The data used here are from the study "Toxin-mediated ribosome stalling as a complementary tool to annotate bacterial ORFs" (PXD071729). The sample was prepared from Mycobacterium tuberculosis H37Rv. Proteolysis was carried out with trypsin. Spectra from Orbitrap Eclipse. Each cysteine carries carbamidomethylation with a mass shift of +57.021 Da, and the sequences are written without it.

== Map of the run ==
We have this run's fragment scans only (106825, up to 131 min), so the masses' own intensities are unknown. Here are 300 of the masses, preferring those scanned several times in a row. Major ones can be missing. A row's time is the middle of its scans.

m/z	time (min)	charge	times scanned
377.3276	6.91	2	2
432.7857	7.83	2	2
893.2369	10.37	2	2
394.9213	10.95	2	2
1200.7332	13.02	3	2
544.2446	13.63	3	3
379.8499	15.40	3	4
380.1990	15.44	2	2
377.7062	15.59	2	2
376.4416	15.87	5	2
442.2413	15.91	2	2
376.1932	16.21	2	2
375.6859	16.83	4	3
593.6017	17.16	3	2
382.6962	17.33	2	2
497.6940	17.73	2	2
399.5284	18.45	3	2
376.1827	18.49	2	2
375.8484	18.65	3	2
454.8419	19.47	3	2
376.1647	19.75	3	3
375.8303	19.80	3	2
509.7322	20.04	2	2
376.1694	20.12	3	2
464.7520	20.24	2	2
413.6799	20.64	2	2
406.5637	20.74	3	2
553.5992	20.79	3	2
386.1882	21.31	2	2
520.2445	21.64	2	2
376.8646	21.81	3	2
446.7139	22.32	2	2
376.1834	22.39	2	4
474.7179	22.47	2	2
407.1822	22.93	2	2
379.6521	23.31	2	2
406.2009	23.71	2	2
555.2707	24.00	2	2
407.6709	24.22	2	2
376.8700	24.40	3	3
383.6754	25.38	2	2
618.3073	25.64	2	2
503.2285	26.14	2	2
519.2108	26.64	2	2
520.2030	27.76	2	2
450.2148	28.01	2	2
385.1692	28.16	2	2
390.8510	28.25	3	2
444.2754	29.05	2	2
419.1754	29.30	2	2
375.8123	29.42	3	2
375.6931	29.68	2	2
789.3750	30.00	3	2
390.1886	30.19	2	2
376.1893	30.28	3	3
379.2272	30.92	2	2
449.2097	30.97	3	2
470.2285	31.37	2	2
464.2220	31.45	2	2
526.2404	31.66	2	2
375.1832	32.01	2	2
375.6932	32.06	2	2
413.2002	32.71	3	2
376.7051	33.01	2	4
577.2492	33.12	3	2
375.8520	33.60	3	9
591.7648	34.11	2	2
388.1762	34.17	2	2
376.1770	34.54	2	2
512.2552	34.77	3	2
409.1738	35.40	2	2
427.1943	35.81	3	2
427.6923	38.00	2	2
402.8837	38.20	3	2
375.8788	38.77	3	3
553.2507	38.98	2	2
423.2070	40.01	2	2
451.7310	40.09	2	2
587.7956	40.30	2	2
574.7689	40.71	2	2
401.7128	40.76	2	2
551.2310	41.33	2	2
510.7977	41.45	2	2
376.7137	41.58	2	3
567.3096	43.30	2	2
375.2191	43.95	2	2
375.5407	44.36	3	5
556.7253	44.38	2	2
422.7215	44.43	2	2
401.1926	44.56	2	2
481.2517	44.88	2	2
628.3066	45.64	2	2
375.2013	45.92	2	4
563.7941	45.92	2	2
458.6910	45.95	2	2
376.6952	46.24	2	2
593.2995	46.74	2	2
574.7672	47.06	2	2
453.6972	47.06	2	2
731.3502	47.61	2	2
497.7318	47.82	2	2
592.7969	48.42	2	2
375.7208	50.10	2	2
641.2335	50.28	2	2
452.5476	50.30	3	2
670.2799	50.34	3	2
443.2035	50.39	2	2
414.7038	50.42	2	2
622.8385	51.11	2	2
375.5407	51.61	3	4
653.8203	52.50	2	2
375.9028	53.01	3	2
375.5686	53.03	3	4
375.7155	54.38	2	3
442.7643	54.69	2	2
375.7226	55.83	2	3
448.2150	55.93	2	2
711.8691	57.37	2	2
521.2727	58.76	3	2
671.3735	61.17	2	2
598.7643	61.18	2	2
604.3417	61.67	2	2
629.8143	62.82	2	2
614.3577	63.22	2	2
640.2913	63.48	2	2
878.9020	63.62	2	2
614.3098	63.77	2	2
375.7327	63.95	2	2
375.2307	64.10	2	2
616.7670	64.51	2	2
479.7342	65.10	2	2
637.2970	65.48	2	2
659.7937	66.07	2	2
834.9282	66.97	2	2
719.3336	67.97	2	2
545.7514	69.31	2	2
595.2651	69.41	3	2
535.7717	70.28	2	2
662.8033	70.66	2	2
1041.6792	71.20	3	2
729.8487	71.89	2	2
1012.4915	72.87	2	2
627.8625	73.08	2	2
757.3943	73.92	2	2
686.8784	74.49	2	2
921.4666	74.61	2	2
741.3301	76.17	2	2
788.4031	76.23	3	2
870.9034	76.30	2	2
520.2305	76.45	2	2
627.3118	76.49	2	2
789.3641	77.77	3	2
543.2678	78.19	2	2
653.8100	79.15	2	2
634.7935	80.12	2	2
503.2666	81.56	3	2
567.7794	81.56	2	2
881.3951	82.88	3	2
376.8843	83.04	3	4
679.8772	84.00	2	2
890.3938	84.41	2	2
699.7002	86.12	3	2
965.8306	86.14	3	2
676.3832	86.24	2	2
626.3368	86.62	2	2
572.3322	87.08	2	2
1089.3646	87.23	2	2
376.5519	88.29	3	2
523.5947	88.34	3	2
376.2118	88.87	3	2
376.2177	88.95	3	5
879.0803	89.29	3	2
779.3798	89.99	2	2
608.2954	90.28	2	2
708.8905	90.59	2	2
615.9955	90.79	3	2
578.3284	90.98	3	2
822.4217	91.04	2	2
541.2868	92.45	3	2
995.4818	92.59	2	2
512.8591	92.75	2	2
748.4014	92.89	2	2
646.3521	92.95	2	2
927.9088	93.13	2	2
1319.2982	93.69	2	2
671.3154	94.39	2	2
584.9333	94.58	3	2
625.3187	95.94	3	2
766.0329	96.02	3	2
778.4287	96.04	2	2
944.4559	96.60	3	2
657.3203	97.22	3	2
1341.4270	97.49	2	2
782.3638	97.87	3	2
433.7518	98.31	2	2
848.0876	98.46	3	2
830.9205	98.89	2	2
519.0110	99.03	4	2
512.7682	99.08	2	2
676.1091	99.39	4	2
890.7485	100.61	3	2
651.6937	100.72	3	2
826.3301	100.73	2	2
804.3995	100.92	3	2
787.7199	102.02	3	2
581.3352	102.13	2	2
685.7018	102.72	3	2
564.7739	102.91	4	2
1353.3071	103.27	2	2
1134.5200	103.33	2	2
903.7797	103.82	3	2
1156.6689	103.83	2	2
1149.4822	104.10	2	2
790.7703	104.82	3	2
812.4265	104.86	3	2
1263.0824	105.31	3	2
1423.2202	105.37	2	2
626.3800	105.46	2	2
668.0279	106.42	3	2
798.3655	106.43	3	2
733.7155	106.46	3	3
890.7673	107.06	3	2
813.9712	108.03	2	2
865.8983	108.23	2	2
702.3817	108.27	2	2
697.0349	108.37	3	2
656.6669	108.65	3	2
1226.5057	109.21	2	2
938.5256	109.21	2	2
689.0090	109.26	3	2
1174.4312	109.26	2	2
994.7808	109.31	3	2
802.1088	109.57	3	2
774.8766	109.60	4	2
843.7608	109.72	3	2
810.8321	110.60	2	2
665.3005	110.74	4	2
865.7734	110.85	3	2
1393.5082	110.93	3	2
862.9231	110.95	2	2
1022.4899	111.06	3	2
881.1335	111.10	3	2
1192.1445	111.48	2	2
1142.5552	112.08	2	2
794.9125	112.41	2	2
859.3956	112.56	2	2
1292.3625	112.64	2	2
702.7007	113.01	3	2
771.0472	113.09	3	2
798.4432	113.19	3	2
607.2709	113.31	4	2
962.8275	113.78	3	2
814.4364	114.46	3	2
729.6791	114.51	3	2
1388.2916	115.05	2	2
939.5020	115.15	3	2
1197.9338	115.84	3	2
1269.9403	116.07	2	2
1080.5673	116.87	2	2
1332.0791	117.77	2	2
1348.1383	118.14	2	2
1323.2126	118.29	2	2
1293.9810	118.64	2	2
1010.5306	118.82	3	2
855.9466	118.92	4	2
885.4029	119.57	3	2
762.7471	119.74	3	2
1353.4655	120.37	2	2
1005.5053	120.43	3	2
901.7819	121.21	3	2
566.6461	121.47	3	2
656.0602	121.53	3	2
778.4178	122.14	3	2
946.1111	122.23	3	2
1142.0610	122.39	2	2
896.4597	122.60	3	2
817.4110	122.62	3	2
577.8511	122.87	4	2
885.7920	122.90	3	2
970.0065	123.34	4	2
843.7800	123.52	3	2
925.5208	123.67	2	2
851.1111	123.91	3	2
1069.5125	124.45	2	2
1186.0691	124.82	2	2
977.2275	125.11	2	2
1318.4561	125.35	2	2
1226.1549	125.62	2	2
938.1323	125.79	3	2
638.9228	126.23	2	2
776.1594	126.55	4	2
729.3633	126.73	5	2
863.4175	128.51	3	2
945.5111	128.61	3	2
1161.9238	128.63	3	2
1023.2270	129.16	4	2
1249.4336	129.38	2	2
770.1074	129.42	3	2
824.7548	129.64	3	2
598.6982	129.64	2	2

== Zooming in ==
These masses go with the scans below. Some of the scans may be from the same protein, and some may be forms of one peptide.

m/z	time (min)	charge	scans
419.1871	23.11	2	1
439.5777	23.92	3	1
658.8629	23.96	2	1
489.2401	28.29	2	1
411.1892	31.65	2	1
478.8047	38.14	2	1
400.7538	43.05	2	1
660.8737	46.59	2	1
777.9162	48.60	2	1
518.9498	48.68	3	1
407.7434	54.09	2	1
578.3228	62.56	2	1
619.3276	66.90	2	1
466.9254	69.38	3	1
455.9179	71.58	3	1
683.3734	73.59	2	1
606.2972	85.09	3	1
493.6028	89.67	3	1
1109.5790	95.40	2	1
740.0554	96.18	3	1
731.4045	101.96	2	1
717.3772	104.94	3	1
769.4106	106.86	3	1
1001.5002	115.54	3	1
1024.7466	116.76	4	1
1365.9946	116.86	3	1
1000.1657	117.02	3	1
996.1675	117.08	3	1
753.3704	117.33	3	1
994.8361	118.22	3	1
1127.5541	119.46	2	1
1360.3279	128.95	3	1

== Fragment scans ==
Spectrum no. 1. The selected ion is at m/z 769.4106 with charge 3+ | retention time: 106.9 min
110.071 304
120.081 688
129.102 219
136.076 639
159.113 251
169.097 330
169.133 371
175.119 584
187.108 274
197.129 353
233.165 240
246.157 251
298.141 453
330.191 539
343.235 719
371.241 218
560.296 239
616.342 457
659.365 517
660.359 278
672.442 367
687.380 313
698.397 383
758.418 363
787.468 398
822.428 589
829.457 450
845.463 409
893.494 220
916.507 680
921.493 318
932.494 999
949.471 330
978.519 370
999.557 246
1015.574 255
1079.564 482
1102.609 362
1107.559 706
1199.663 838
Best hit: RFQQVYVGEPSVEDTIGILR, 99%
Protein: Chaperone protein ClpB (clpB, P9WPD1)
Fragment ions:
F immonium: 120.081
Y immonium: 136.076
internal SV-CO: 159.113
internal SV-H2O: 169.097
y1+: 175.119
internal SV: 187.108
b4+: 560.296
b5+: 659.365
y6+: 672.442
y7+: 787.468
b6+: 822.428
a7+: 893.494
y8+: 916.507
b7+: 921.493
b8+: 978.519
y9+: 1015.574
a9+: 1079.564
y10+: 1102.609
b9+: 1107.559
y11+: 1199.663

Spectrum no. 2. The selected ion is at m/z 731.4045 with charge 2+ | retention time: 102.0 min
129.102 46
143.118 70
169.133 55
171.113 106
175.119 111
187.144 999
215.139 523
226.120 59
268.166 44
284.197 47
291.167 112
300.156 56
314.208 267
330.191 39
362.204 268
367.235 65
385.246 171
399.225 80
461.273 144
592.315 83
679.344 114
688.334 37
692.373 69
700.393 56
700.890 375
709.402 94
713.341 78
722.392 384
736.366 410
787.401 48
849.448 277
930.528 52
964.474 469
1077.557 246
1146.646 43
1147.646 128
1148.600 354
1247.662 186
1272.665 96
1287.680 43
Best hit: TIVALDLGSMVAGSK, 99%
Protein: Chaperone protein ClpB (clpB, P9WPD1)
Fragment ions:
y1-H2O+: 129.102
internal VA-CO: 143.118
internal VA: 171.113
a2+: 187.144
b2+: 215.139
internal IVA: 284.197
y3+: 291.167
internal ALD: 300.156
b3+: 314.208
y4+: 362.204
b4-H2O+: 367.235
b4+: 385.246
internal VALD: 399.225
y5+: 461.273
y6+: 592.315
y7+: 679.344
precursor-H2O++: 722.392
y8+: 736.366
y9+: 849.448
y10+: 964.474
y11+: 1077.557
y12+: 1148.600
y13+: 1247.662

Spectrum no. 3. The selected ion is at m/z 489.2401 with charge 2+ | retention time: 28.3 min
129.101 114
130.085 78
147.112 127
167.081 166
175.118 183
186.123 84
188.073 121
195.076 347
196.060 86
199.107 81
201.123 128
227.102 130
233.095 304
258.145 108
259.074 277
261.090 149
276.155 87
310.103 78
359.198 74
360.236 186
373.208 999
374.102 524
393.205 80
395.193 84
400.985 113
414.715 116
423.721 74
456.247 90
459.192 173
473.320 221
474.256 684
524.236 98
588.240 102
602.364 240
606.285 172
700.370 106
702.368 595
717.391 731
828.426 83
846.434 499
Best hit: MEDELGKR, 99%
Protein: Chaperone protein ClpB (clpB, P9WPD1)
Fragment ions:
y1+: 175.118
a2+: 233.095
b2+: 261.090
y6++: 359.198
y3+: 360.236
y7-H2O++: 414.715
y7++: 423.721
y4+: 473.320
y5+: 602.364
y6-NH3+: 700.370
y6+: 717.391
y7-H2O+: 828.426
y7+: 846.434

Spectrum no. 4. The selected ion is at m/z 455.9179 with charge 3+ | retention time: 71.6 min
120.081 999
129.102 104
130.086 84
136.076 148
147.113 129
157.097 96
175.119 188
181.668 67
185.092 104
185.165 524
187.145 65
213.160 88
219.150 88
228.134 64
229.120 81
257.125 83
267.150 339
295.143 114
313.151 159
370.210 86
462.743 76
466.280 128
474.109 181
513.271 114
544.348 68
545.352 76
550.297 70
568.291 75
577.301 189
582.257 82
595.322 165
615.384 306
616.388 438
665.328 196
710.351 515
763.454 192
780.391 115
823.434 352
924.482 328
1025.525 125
Best hit: LVGATTLDEYRK, 99%
Protein: Chaperone protein ClpB (clpB, P9WPD1)
Fragment ions:
y1-H2O+: 129.102
y1-NH3+: 130.086
Y immonium: 136.076
y1+: 147.113
internal VG: 157.097
a2+: 185.165
b2+: 213.160
internal VGA: 228.134
internal LD: 229.120
y7++: 462.743
y3+: 466.280
y8++: 513.271
y10-H2O++: 568.291
y10++: 577.301
y4+: 595.322
y5+: 710.351
y6+: 823.434
y7+: 924.482
y8+: 1025.525

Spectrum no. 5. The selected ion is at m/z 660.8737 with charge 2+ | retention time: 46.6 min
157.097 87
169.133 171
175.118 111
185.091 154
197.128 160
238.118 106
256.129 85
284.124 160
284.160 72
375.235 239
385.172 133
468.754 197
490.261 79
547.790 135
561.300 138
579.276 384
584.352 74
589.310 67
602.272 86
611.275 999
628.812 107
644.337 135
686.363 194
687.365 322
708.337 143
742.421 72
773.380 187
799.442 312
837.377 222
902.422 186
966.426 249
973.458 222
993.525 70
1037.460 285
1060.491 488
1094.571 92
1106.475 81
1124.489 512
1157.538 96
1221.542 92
Best hit: LLTGHGASPQALR, 90%
Protein: Chaperone protein ClpB (clpB, P9WPD1)
Fragment ions:
y1+: 175.118
y9++: 468.754
y11++: 547.790
y5+: 584.352
y7+: 742.421
y8+: 799.442
y10+: 993.525
y11+: 1094.571
Further peaks fit a co-eluting peptide: VPSAEEM[+15.9949]ADSLR (2+), giving b2+ 197.128, b3+ 284.160, y3+ 375.235, y4+ 490.261, y5+ 561.300, y6+ 708.337, y7+ 837.377, y8+ 966.426, y9+ 1037.460, y10+ 1124.489, y11+ 1221.542

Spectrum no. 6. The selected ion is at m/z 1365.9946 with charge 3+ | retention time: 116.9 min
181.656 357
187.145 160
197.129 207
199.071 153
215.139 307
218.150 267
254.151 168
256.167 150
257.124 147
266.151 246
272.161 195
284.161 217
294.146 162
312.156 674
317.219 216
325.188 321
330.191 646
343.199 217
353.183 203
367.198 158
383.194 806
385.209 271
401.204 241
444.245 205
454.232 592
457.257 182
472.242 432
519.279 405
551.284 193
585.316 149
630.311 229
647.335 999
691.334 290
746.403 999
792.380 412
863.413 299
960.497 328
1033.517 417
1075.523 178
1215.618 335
Best hit: ESLAAITTAQQLATELDDEYVSTEHVM[+15.9949]VGLATGDSDVAK isolated at M+1, 90%
Protein: Chaperone protein ClpB (clpB, P9WPD1)
Fragment ions:
internal IT-CO: 187.145
internal IT-H2O: 197.129
b2-H2O+: 199.071
internal IT: 215.139
y2+: 218.150
internal SLA-H2O: 254.151
internal LAA: 256.167
internal QQ: 257.124
internal SLA: 272.161
b3-H2O+: 312.156
y3+: 317.219
internal SLAA: 343.199
b4-H2O+: 383.194
b4+: 401.204
a5+: 444.245
b5-H2O+: 454.232
b5+: 472.242
y5+: 519.279
y7+: 691.334
y8+: 792.380
y9+: 863.413
y11+: 1033.517
y13-CH4SO+: 1215.618

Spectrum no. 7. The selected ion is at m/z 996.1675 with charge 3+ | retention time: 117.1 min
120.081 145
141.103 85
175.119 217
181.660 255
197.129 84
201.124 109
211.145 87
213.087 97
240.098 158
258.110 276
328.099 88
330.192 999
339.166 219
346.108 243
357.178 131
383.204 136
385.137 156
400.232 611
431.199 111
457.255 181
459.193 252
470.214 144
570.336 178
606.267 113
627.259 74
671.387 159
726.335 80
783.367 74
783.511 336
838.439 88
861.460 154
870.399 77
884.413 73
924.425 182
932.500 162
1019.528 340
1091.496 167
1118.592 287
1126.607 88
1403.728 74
Best hit: EQVMLKEEVGPDDIADVVSAW[+3.9949]TGIPAGR, 40%; something else, 60%
Protein: Chaperone protein ClpB (clpB, P9WPD1), if the peptide is right
Fragment ions:
y1+: 175.119
internal IP: 211.145
internal PD: 213.087
b2-H2O+: 240.098
b2+: 258.110
b3-H2O+: 339.166
b3+: 357.178
y4-NH3+: 383.204
internal GPDD: 385.137
y4+: 400.232
b4-H2O+: 470.214
y6+: 570.336
internal PDDIAD: 627.259
y7+: 671.387
y8+: 861.460
y9+: 932.500
y10+: 1019.528
y11+: 1118.592
y14+: 1403.728

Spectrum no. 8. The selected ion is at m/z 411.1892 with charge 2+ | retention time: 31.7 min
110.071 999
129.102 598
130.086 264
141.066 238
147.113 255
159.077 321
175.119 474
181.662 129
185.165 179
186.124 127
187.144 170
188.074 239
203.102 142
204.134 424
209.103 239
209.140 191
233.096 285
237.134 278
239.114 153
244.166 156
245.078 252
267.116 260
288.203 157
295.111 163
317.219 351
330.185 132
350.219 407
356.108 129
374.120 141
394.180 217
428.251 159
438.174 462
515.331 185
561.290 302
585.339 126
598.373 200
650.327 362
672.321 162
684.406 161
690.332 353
Relative to scan 3, the neutral mass is about 156.10 Da lighter. Shifted by that mass: that scan's y3+ to 204.134 (y2+ here), y4+ to 317.219 (y3+ here), y6+ to 561.290 (y5+ here), y7+ to 690.332 (y6+ here).
Best hit: MEDELGK, 99%
Protein: Chaperone protein ClpB (clpB, P9WPD1)
Fragment ions:
y1-H2O+: 129.102
y1-NH3+: 130.086
y1+: 147.113
y2-H2O+: 186.124
y2+: 204.134
a2+: 233.096
y3+: 317.219
internal EDE-H2O: 356.108
internal EDE: 374.120
y4-H2O+: 428.251
y5+: 561.290
y6-H2O+: 672.321
y6+: 690.332

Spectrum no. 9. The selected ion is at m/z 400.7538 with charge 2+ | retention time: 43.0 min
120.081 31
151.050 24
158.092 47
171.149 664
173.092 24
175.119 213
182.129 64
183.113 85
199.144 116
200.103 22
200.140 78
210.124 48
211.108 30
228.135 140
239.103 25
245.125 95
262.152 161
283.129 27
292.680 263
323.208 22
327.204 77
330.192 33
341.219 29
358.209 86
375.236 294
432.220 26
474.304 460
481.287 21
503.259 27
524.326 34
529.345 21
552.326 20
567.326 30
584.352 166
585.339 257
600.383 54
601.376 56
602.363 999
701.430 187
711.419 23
Best hit: VVQVLSR, 99%
Protein: Chaperone protein ClpB (clpB, P9WPD1)
Fragment ions:
y1-NH3+: 158.092
a2+: 171.149
y1+: 175.119
b2+: 199.144
internal VQ-CO: 200.140
internal VQ: 228.135
y2-NH3+: 245.125
y2+: 262.152
y5-H2O++: 292.680
b3+: 327.204
internal QVL: 341.219
y3-NH3+: 358.209
y3+: 375.236
y4+: 474.304
y5-H2O+: 584.352
y5-NH3+: 585.339
y5+: 602.363
y6+: 701.430
Further peaks fit a co-eluting peptide: LRPNAFAAGER (3+), giving y4+ 432.220, b4+ 481.287, y5+ 503.259, b5+ 552.326

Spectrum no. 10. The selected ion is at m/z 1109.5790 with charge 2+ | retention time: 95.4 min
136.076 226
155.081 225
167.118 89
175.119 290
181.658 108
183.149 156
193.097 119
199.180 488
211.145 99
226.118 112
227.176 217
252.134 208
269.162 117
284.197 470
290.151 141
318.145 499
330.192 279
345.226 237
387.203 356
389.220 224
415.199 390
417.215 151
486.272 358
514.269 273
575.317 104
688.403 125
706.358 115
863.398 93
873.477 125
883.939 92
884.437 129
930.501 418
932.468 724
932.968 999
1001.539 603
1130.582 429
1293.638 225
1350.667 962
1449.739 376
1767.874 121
Best hit: LIGAPPGYVGYEAGGQLTEAVR, 99%
Protein: Chaperone protein ClpB (clpB, P9WPD1)
Fragment ions:
Y immonium: 136.076
internal PG: 155.081
y1+: 175.119
a2+: 199.180
internal GAP: 226.118
b2+: 227.176
internal PPG: 252.134
b3+: 284.197
internal PGY: 318.145
y3+: 345.226
internal PPGY: 415.199
internal PGYV: 417.215
internal PPGYV: 514.269
y5+: 575.317
y6+: 688.403
y8+: 873.477
y17++: 883.939
y17++ isotope: 884.437
y9+: 930.501
y18++: 932.468
y18++ isotope: 932.968
y10+: 1001.539
y11+: 1130.582
y12+: 1293.638
y13+: 1350.667
y14+: 1449.739

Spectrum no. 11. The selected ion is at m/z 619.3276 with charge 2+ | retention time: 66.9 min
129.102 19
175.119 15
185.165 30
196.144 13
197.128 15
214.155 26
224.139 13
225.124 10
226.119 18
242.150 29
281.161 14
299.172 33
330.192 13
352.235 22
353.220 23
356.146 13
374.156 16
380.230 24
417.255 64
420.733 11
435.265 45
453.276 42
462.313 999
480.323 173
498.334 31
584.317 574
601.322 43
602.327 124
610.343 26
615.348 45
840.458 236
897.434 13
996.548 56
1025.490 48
Best hit: LVGATTLDEYR, 90%
Protein: Chaperone protein ClpB (clpB, P9WPD1)
Fragment ions:
y1+: 175.119
a2+: 185.165
y7+: 897.434
y9+: 1025.490
Further peaks fit a co-eluting peptide: QLGVPQPETLR (2+), giving b2+ 242.150, b3+ 299.172, y5+ 615.348, y7+ 840.458, y9+ 996.548

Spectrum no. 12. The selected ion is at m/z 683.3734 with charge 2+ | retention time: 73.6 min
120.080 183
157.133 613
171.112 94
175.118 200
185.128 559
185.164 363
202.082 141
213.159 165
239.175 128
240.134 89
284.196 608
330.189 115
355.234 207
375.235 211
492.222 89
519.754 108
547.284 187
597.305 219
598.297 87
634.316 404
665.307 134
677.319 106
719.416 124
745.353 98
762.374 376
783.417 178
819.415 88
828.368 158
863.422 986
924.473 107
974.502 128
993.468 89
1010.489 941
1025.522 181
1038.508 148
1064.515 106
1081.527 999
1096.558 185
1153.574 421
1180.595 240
The same neutral mass as scan 4, at another charge, but 2 min later. The peaks in common include that scan's b2+, y7+ and y8+.
Best hit: LVGATTLDEYRK, 90%
Protein: Chaperone protein ClpB (clpB, P9WPD1)
Fragment ions:
a2+: 185.164
b2+: 213.159
y7+: 924.473
y8+: 1025.522
y9+: 1096.558
y10+: 1153.574
Further peaks fit a co-eluting peptide: ALVAFTQSGDTVR (2+), giving y1+ 175.118, b2+ 185.128, b3+ 284.196, b4+ 355.234, y3+ 375.235, y5+ 547.284, y6+ 634.316, y7+ 762.374, y8+ 863.422, y9+ 1010.489, y10+ 1081.527, y11+ 1180.595

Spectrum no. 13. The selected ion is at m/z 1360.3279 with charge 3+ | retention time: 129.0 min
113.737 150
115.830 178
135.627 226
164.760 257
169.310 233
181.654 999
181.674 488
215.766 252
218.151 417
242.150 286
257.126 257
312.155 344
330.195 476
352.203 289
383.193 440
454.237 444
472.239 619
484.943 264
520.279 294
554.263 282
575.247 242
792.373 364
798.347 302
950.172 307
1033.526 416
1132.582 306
Best hit: ESLAAITTAQQLATELDDEYVSTEHVMVGLATGDSDVAK, 60%; something else, 40%
Protein: Chaperone protein ClpB (clpB, P9WPD1), if the peptide is right
Fragment ions:
y2+: 218.151
internal GLA: 242.150
b3-H2O+: 312.155
b4-H2O+: 383.193
b5+: 472.239
y8+: 792.373
y11+: 1033.526
y12+: 1132.582

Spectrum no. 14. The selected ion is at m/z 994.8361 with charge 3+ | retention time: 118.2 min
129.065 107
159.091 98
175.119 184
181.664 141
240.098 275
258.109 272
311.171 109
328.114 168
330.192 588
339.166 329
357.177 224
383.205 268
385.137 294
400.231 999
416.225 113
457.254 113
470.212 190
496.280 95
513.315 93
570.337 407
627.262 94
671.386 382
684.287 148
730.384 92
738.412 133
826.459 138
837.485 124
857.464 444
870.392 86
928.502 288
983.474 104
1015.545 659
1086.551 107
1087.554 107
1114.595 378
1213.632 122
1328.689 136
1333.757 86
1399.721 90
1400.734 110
Best hit: EQVMLKEEVGPDDIADVVSAWTGIPAGR, 99%
Protein: Chaperone protein ClpB (clpB, P9WPD1)
Fragment ions:
internal AG: 129.065
W immonium: 159.091
y1+: 175.119
b2-H2O+: 240.098
b2+: 258.109
internal PDD: 328.114
b3-H2O+: 339.166
b3+: 357.177
y4-NH3+: 383.205
internal GPDD: 385.137
y4+: 400.231
b4-H2O+: 470.212
y5+: 513.315
y6+: 570.337
internal PDDIAD: 627.262
y7+: 671.386
y8+: 857.464
y9+: 928.502
b9+: 1086.551
b9+ isotope: 1087.554
y11+: 1114.595
y13+: 1328.689
y14+: 1399.721
y14+ isotope: 1400.734

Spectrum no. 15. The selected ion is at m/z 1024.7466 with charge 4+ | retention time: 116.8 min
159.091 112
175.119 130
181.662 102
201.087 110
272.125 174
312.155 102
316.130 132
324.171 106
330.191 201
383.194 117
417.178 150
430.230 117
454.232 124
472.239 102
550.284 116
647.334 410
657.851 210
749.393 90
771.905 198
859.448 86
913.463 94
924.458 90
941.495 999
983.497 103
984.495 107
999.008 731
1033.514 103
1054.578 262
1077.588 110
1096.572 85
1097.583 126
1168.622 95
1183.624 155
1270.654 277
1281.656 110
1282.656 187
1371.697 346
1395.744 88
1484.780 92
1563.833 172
Best hit: ESLAAITTAQQLATELDDEYVSTEHVM[+15.9949]VGLATGDSDVAK isolated at M+1, 60%; something else, 40%
Protein: Chaperone protein ClpB (clpB, P9WPD1), if the peptide is right
Fragment ions:
b3-H2O+: 312.155
b4-H2O+: 383.194
b5-H2O+: 454.232
b5+: 472.239
y11+: 1033.514
b11-H2O+: 1096.572
b11-H2O+ isotope: 1097.583
b13-NH3+: 1281.656
b13-NH3+ isotope: 1282.656

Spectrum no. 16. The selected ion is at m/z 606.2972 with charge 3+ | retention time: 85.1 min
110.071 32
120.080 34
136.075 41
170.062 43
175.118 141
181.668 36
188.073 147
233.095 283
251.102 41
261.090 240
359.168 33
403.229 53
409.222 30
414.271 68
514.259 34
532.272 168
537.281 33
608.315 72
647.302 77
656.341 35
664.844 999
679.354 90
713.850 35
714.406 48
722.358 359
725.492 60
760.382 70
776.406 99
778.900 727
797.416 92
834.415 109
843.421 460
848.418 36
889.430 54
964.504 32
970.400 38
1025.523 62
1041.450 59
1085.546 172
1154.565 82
Best hit: MEIDSRPVEIDEVER, 99%
Protein: Chaperone protein ClpB (clpB, P9WPD1)
Fragment ions:
y1+: 175.118
a2+: 233.095
b2+: 261.090
internal DSR: 359.168
y3+: 403.229
y4-H2O+: 514.259
y4+: 532.272
y5+: 647.302
y11++: 664.844
y12-NH3++: 713.850
y12++: 722.358
y6+: 760.382
y13++: 778.900
y14-H2O++: 834.415
y14++: 843.421
y7+: 889.430
y9+: 1085.546
Further peaks fit a co-eluting peptide: DYVEHYYAPAAQSFR (3+), giving y3+ 409.222, y4+ 537.281, y5+ 608.315, y6+ 679.354, y7+ 776.406

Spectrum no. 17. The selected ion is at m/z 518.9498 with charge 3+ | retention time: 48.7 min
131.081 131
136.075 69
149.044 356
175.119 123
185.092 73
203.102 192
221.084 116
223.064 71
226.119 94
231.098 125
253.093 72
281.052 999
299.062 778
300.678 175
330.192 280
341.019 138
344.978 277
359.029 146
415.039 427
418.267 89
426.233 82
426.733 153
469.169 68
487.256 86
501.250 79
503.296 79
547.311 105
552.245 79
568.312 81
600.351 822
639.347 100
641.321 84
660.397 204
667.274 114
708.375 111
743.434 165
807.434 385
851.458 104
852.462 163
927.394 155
Best hit: LPQATGASTQPQLSR, 90%
Protein: Chaperone protein ClpB (clpB, P9WPD1)
Fragment ions:
y1+: 175.119
y5++: 300.678
y4+: 503.296
b6+: 568.312
y5+: 600.351
b7+: 639.347
b8-H2O+: 708.375
Further peaks fit a co-eluting peptide: TEM[+15.9949]LETGLK (2+), giving b2+ 231.098, y4+ 418.267, y5+ 547.311, y6+ 660.397, y7+ 807.434

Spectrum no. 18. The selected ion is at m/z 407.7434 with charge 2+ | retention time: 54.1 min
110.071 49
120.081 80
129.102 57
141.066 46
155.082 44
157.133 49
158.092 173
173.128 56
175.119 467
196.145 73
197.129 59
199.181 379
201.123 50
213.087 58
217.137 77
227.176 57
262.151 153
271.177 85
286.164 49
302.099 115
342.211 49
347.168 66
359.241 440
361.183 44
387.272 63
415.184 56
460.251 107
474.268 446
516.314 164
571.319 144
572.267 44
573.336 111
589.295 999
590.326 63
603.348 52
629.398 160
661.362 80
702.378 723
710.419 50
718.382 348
Best hit: NAIEIVR, 95%
Protein: Chaperone protein ClpB (clpB, P9WPD1)
Fragment ions:
a2+: 158.092
y1+: 175.119
a3+: 271.177
y6-NH3++: 342.211
y3+: 387.272
y4+: 516.314
y5+: 629.398

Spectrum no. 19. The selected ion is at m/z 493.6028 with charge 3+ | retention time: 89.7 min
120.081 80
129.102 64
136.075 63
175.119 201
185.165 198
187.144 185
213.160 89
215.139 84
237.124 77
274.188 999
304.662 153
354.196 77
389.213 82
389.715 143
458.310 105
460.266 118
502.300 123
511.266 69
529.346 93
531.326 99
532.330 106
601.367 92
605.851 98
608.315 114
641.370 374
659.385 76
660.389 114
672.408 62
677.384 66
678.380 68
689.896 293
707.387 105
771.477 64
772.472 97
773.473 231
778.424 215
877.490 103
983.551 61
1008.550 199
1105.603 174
Best hit: no confident match

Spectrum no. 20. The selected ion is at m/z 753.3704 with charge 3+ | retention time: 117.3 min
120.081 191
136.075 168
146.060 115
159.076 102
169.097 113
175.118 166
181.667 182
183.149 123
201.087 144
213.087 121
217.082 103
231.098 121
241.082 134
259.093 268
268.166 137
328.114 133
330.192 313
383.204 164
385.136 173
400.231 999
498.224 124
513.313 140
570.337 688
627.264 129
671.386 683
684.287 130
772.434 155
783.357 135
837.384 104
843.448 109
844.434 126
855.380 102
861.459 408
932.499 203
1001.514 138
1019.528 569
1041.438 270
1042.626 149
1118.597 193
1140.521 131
Compared with scan 14, the neutral mass is about 724.40 Da lighter. Recurring here: that scan's y1+, y4+, y5+, y6+ and y7+.
Best hit: EEVGPDDIADVVSAW[+3.9949]TGIPAGR, 90%
Protein: Chaperone protein ClpB (clpB, P9WPD1)
Fragment ions:
internal SA: 159.076
internal PA: 169.097
y1+: 175.118
internal PD: 213.087
a2+: 231.098
b2-H2O+: 241.082
b2+: 259.093
internal GIP: 268.166
internal PDD: 328.114
y4-NH3+: 383.204
internal GPDD: 385.136
y4+: 400.231
y5+: 513.313
y6+: 570.337
b6+: 627.264
y7+: 671.386
y8-H2O+: 843.448
y8-NH3+: 844.434
b8+: 855.380
y8+: 861.459
y9+: 932.499
y10-H2O+: 1001.514
y10+: 1019.528
b10+: 1041.438
y11+: 1118.597

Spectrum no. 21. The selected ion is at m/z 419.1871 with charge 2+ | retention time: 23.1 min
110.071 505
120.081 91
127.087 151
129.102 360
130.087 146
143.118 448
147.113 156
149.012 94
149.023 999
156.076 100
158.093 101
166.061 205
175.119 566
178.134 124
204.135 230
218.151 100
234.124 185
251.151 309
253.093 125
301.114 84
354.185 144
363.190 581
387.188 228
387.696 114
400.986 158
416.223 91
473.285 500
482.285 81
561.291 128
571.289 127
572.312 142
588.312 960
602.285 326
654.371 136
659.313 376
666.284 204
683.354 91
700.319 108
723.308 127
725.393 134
Compared with scan 8, this peptide measures about 16.00 Da heavier. Shared peaks include scan 8's y1+, y2+ and y5+.
Best hit: M[+15.9949]EDELGK, 90%
Protein: Chaperone protein ClpB (clpB, P9WPD1)
Fragment ions:
y1-H2O+: 129.102
y1-NH3+: 130.087
y1+: 147.113
y2+: 204.135
precursor-CH4SO++: 387.188
y5+: 561.291

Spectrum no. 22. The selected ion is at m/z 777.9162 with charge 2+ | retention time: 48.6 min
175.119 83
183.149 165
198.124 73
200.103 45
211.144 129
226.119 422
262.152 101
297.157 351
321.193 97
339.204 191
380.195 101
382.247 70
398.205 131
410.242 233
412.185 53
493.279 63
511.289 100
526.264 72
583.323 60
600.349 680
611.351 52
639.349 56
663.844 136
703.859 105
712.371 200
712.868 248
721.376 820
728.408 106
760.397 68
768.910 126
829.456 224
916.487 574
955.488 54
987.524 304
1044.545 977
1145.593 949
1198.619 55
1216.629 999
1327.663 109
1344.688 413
Same neutral mass as scan 17, at another charge and at about the same time. Recurring here: that scan's b7+, y1+ and y5+.
Best hit: LPQATGASTQPQLSR, 99%
Protein: Chaperone protein ClpB (clpB, P9WPD1)
Fragment ions:
y1+: 175.119
a2+: 183.149
internal PQ-CO: 198.124
internal QA: 200.103
b2+: 211.144
internal PQ: 226.119
y2+: 262.152
internal PQA: 297.157
b3-H2O+: 321.193
b3+: 339.204
a4+: 382.247
internal PQAT: 398.205
b4+: 410.242
b5-H2O+: 493.279
b5+: 511.289
internal PQATGA: 526.264
y5-NH3+: 583.323
y5+: 600.349
a7+: 611.351
b7+: 639.349
y13-H2O++: 663.844
y14-H2O++: 712.371
y14-NH3++: 712.868
y14++: 721.376
y6+: 728.408
precursor-H2O++: 768.910
y7+: 829.456
y8+: 916.487
b10+: 955.488
y9+: 987.524
y10+: 1044.545
y11+: 1145.593
y12-H2O+: 1198.619
y12+: 1216.629
y13-NH3+: 1327.663
y13+: 1344.688

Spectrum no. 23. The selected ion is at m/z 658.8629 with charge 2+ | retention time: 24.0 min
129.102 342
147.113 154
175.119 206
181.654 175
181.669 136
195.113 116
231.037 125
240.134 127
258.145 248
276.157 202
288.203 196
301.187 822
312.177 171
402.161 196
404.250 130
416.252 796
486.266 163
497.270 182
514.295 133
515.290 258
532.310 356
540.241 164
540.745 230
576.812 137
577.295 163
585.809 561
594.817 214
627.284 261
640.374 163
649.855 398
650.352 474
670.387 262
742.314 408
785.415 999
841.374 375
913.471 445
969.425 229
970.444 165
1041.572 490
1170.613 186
Best hit: LRSELADQKEK, 98%
Protein: Chaperone protein ClpB (clpB, P9WPD1)
Fragment ions:
y1-H2O+: 129.102
y1+: 147.113
y2-H2O+: 258.145
y2+: 276.157
y3+: 404.250
b4+: 486.266
y4-H2O+: 514.295
y4-NH3+: 515.290
y4+: 532.310
b10-H2O++: 576.812
b10-NH3++: 577.295
b10++: 585.809
precursor-H2O++: 649.855
precursor-NH3++: 650.352
b6+: 670.387
b7+: 785.415
b8+: 913.471
b9+: 1041.572
b10+: 1170.613

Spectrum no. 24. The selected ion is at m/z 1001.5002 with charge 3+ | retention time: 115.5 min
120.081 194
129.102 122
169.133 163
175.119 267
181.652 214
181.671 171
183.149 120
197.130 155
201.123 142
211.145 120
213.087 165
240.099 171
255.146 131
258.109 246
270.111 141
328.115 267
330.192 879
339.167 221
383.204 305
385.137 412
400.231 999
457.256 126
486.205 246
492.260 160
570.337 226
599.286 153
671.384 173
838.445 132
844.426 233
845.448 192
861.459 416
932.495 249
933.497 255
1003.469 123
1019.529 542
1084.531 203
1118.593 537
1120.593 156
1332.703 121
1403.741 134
Best hit: EQVM[+15.9949]LKEEVGPDDIADVVSAW[+3.9949]TGIPAGR, 40%; something else, 60%
Protein: Chaperone protein ClpB (clpB, P9WPD1), if the peptide is right
Fragment ions:
y1+: 175.119
internal IP-CO: 183.149
internal IP: 211.145
internal PD: 213.087
b2-H2O+: 240.099
b2+: 258.109
internal GPD: 270.111
internal PDD: 328.115
b3-H2O+: 339.167
y4-NH3+: 383.204
internal GPDD: 385.137
y4+: 400.231
b4-H2O+: 486.205
y6+: 570.337
b5-H2O+: 599.286
y7+: 671.384
y8-NH3+: 844.426
y8+: 861.459
y9+: 932.495
y9+ isotope: 933.497
b8+: 1003.469
y10+: 1019.529
b9-H2O+: 1084.531
y11+: 1118.593
y13+: 1332.703
y14+: 1403.741

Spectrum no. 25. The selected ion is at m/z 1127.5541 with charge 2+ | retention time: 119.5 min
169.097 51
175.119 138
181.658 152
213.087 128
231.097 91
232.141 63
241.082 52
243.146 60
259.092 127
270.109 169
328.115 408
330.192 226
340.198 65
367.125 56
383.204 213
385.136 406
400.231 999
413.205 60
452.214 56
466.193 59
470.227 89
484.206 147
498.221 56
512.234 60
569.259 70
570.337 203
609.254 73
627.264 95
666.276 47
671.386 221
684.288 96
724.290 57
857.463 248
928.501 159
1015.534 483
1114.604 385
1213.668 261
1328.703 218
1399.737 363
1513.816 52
Relative to scan 20, this peptide measures about 4.00 Da lighter. Recurring here: scan 20's b2+, b6+, y1+, y4+, y6+ and y7+. Shifted by that mass: that scan's y8+ to 857.463, y9+ to 928.501, y10+ to 1015.534, y11+ to 1114.604.
Best hit: EEVGPDDIADVVSAWTGIPAGR, 99%
Protein: Chaperone protein ClpB (clpB, P9WPD1)
Fragment ions:
internal PA: 169.097
y1+: 175.119
internal PD: 213.087
a2+: 231.097
y2+: 232.141
b2-H2O+: 241.082
b2+: 259.092
internal GPD: 270.109
internal PDD: 328.115
y4-NH3+: 383.204
internal GPDD: 385.136
y4+: 400.231
b5+: 512.234
y6+: 570.337
b6-H2O+: 609.254
b6+: 627.264
y7+: 671.386
y8+: 857.463
y9+: 928.501
y10+: 1015.534
y11+: 1114.604
y12+: 1213.668
y13+: 1328.703
y14+: 1399.737

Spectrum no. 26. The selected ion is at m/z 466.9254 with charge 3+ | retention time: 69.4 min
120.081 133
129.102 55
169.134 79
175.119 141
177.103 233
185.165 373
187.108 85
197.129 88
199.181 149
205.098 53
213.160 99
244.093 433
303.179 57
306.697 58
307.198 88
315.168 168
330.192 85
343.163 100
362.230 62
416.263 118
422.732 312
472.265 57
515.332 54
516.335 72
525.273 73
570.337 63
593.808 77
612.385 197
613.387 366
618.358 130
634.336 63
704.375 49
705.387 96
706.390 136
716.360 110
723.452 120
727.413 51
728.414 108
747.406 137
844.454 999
Best hit: IVAGDVPESLRDK, 90%
Protein: Chaperone protein ClpB (clpB, P9WPD1)
Fragment ions:
y1-H2O+: 129.102
a2+: 185.165
b2+: 213.160
internal AGD: 244.093
internal VAGD: 343.163
y7++: 422.732
y8++: 472.265
y11++: 593.808
y5+: 618.358
y12-H2O++: 634.336
y6+: 747.406
y7+: 844.454

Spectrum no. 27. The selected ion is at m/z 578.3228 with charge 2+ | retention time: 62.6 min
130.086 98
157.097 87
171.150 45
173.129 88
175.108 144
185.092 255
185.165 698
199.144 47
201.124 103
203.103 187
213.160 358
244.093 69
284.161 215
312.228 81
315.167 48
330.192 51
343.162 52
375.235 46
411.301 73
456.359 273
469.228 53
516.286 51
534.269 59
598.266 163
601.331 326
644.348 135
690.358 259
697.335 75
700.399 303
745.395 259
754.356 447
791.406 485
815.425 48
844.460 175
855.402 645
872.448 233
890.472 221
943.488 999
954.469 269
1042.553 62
Compared with scan 26, this peptide measures about 243.12 Da lighter. Recurring here: that scan's b2+. Shifted by that mass: scan 26's y5+ to 375.235 (y3+ here), y7+ to 601.331 (y5+ here).
Best hit: IVAGDVPESLR, 99%
Protein: Chaperone protein ClpB (clpB, P9WPD1)
Fragment ions:
a2+: 185.165
b2+: 213.160
internal AGD: 244.093
internal VAGD: 343.162
y3+: 375.235
y5+: 601.331
y6+: 700.399
y7+: 815.425
y8+: 872.448
y9+: 943.488
y10+: 1042.553

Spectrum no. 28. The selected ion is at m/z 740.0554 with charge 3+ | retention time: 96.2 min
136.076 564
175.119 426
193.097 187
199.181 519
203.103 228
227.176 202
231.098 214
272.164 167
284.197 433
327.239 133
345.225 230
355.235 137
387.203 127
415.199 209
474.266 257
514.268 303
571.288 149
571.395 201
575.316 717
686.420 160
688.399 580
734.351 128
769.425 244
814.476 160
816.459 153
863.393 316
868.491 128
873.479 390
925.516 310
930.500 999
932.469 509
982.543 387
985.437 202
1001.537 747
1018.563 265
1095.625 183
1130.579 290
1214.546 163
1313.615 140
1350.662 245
The same neutral mass as scan 10, at another charge. The peaks in common include scan 10's y5+, y6+, y8+, y9+, y10+, y11+, y13+ and y18++.
Best hit: LIGAPPGYVGYEAGGQLTEAVR, 99%
Protein: Chaperone protein ClpB (clpB, P9WPD1)
Fragment ions:
Y immonium: 136.076
y1+: 175.119
a2+: 199.181
internal TE-CO: 203.103
b2+: 227.176
internal TE: 231.098
b3+: 284.197
a4+: 327.239
y3+: 345.225
b4+: 355.235
internal PPGY: 415.199
y4+: 474.266
internal PPGYV: 514.268
internal PPGYVG: 571.288
y5+: 575.316
y6+: 688.399
b8+: 769.425
y7+: 816.459
b9+: 868.491
y8+: 873.479
b10+: 925.516
y9+: 930.500
y18++: 932.469
y10+: 1001.537
y11+: 1130.579
y13+: 1350.662

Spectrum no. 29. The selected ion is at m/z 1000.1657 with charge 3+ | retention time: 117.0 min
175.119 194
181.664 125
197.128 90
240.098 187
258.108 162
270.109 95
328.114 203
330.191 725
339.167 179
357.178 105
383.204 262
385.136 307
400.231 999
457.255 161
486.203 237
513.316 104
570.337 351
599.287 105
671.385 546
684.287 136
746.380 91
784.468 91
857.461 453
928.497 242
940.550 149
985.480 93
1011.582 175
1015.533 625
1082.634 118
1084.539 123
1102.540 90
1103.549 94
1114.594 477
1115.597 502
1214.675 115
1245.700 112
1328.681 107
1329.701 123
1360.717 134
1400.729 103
Against scan 14, the neutral mass is about 15.99 Da heavier. Shared peaks include scan 14's y4+, y5+, y6+, y7+, y8+, y9+, y11+ and y13+. Moved by the same mass: scan 14's b9+ to 1102.540.
Best hit: EQVM[+15.9949]LKEEVGPDDIADVVSAWTGIPAGR, 90%
Protein: Chaperone protein ClpB (clpB, P9WPD1)
Fragment ions:
y1+: 175.119
b2-H2O+: 240.098
b2+: 258.108
internal GPD: 270.109
internal PDD: 328.114
b3-H2O+: 339.167
b3+: 357.178
y4-NH3+: 383.204
internal GPDD: 385.136
y4+: 400.231
b4-H2O+: 486.203
y5+: 513.316
y6+: 570.337
b5-H2O+: 599.287
y7+: 671.385
y8+: 857.461
y9+: 928.497
b8-H2O+: 985.480
y10+: 1015.533
b9-H2O+: 1084.539
b9+: 1102.540
b9+ isotope: 1103.549
y11+: 1114.594
y11+ isotope: 1115.597
y13+: 1328.681

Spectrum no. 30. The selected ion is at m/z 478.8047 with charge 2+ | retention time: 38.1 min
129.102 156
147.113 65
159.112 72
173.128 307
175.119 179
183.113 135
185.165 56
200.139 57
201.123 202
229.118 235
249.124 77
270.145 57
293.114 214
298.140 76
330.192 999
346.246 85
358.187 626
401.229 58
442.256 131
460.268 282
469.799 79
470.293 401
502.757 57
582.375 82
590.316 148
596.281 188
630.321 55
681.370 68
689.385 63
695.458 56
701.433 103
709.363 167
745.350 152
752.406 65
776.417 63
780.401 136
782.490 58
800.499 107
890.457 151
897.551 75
Best hit: RVVQVLSR, 99%
Protein: Chaperone protein ClpB (clpB, P9WPD1)
Fragment ions:
y1+: 175.119
precursor-H2O++: 469.799
precursor-NH3++: 470.293
b5+: 582.375
b6+: 695.458
y6+: 701.433
b7+: 782.490
y7+: 800.499
Further peaks fit a co-eluting peptide: LDSINGGSVEDAKK (3+), giving y1+ 147.113, b2+ 229.118, y3+ 346.246, y5+ 590.316, y6+ 689.385, y7+ 776.417, y9+ 890.457

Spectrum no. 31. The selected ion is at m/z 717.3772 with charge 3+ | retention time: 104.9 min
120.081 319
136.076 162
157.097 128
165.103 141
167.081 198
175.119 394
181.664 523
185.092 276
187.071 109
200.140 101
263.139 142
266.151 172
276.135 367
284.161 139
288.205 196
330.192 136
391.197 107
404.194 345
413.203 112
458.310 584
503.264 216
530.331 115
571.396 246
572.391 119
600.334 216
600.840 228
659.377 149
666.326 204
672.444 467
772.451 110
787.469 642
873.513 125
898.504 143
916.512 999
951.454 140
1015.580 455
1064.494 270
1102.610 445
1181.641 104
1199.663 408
Against scan 1, the neutral mass is about 156.10 Da lighter. The peaks in common include scan 1's y1+, y6+, y7+, y8+, y9+, y10+ and y11+. Moved by the same mass: that scan's b4+ to 404.194 (b3+ here), b5+ to 503.264 (b4+ here), b6+ to 666.326 (b5+ here), b9+ to 951.454 (b8+ here).
Best hit: FQQVYVGEPSVEDTIGILR, 99%
Protein: Chaperone protein ClpB (clpB, P9WPD1)
Fragment ions:
F immonium: 120.081
Y immonium: 136.076
internal VG: 157.097
internal PS-H2O: 167.081
y1+: 175.119
internal PS: 185.092
internal GE: 187.071
internal VY: 263.139
internal PSV-H2O: 266.151
b2+: 276.135
internal PSV: 284.161
y2+: 288.205
internal QVY: 391.197
b3+: 404.194
internal EPSV: 413.203
y4+: 458.310
b4+: 503.264
y5+: 571.396
y11++: 600.334
y11++ isotope: 600.840
b5+: 666.326
y6+: 672.444
y7+: 787.469
y8-H2O+: 898.504
y8+: 916.512
b8+: 951.454
y9+: 1015.580
y10+: 1102.610
y11-H2O+: 1181.641
y11+: 1199.663

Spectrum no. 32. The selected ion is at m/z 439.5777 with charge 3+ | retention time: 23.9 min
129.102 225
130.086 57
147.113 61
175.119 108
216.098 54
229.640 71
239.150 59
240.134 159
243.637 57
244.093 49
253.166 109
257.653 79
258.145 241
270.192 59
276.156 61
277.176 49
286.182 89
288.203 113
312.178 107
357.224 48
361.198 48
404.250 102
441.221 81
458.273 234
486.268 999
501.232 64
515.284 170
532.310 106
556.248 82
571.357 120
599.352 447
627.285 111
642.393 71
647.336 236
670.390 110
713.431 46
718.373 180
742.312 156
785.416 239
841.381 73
The same neutral mass as scan 23, in a different charge state and at about the same time. Shared peaks include that scan's b4+, b6+, b7+, y1+, y2+, y3+ and y4+.
Best hit: LRSELADQKEK, 99%
Protein: Chaperone protein ClpB (clpB, P9WPD1)
Fragment ions:
y1-H2O+: 129.102
y1-NH3+: 130.086
y1+: 147.113
internal DQ-CO: 216.098
b4++: 243.637
internal DQ: 244.093
b2-NH3+: 253.166
y4-H2O++: 257.653
y2-H2O+: 258.145
b2+: 270.192
y2+: 276.156
b3+: 357.224
y3+: 404.250
a4+: 458.273
b4+: 486.268
internal DQKE: 501.232
y4-NH3+: 515.284
y4+: 532.310
a5+: 571.357
b5+: 599.352
a6+: 642.393
y5+: 647.336
b6+: 670.390
y6+: 718.373
b7+: 785.416

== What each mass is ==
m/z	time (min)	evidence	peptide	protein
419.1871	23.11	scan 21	M[+15.9949]EDELGK	clpB
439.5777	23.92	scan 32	LRSELADQKEK	clpB
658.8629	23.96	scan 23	LRSELADQKEK	clpB
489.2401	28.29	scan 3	MEDELGKR	clpB
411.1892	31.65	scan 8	MEDELGK	clpB
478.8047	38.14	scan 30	RVVQVLSR	clpB
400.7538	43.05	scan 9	VVQVLSR	clpB
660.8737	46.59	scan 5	LLTGHGASPQALR	clpB
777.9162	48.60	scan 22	LPQATGASTQPQLSR	clpB
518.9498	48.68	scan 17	LPQATGASTQPQLSR	clpB
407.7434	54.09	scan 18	NAIEIVR	clpB
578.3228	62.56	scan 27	IVAGDVPESLR	clpB
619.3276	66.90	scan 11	LVGATTLDEYR	clpB
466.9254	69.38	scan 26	IVAGDVPESLRDK	clpB
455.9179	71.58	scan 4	LVGATTLDEYRK	clpB
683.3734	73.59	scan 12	LVGATTLDEYRK	clpB
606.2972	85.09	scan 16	MEIDSRPVEIDEVER	clpB
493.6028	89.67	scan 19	unlabelled	-
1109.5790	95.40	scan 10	LIGAPPGYVGYEAGGQLTEAVR	clpB
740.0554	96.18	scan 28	LIGAPPGYVGYEAGGQLTEAVR	clpB
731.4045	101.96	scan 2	TIVALDLGSMVAGSK	clpB
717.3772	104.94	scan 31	FQQVYVGEPSVEDTIGILR	clpB
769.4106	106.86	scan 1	RFQQVYVGEPSVEDTIGILR	clpB
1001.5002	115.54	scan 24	EQVM[+15.9949]LKEEVGPDDIADVVSAW[+3.9949]TGIPAGR (only a guess)	clpB, if the peptide is right
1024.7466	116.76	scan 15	ESLAAITTAQQLATELDDEYVSTEHVM[+15.9949]VGLATGDSDVAK isolated at M+1 (uncertain)	clpB, if the peptide is right
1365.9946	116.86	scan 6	ESLAAITTAQQLATELDDEYVSTEHVM[+15.9949]VGLATGDSDVAK isolated at M+1	clpB
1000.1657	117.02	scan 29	EQVM[+15.9949]LKEEVGPDDIADVVSAWTGIPAGR	clpB
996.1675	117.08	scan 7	EQVMLKEEVGPDDIADVVSAW[+3.9949]TGIPAGR (only a guess)	clpB, if the peptide is right
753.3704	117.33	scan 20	EEVGPDDIADVVSAW[+3.9949]TGIPAGR	clpB
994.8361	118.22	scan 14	EQVMLKEEVGPDDIADVVSAWTGIPAGR	clpB
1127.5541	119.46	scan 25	EEVGPDDIADVVSAWTGIPAGR	clpB
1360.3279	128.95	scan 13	ESLAAITTAQQLATELDDEYVSTEHVMVGLATGDSDVAK (uncertain)	clpB, if the peptide is right

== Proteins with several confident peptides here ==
- Scans 1, 2, 3, 4, 5, 6, 8, 9, 10, 11, 12, 14, 16, 17, 18, 20, 21, 22, 23, 25, 26, 27, 28, 29, 30, 31 and 32: 20 peptides of Chaperone protein ClpB (clpB, P9WPD1). These scans cover residues 71-137, 189-196, 223-250, 311-322, 333-352, 404-418, 445-455, 468-474, 525-552, 564-571 and 648-669 of its 848 residues. Scans 7, 13, 15 and 24 may belong here too.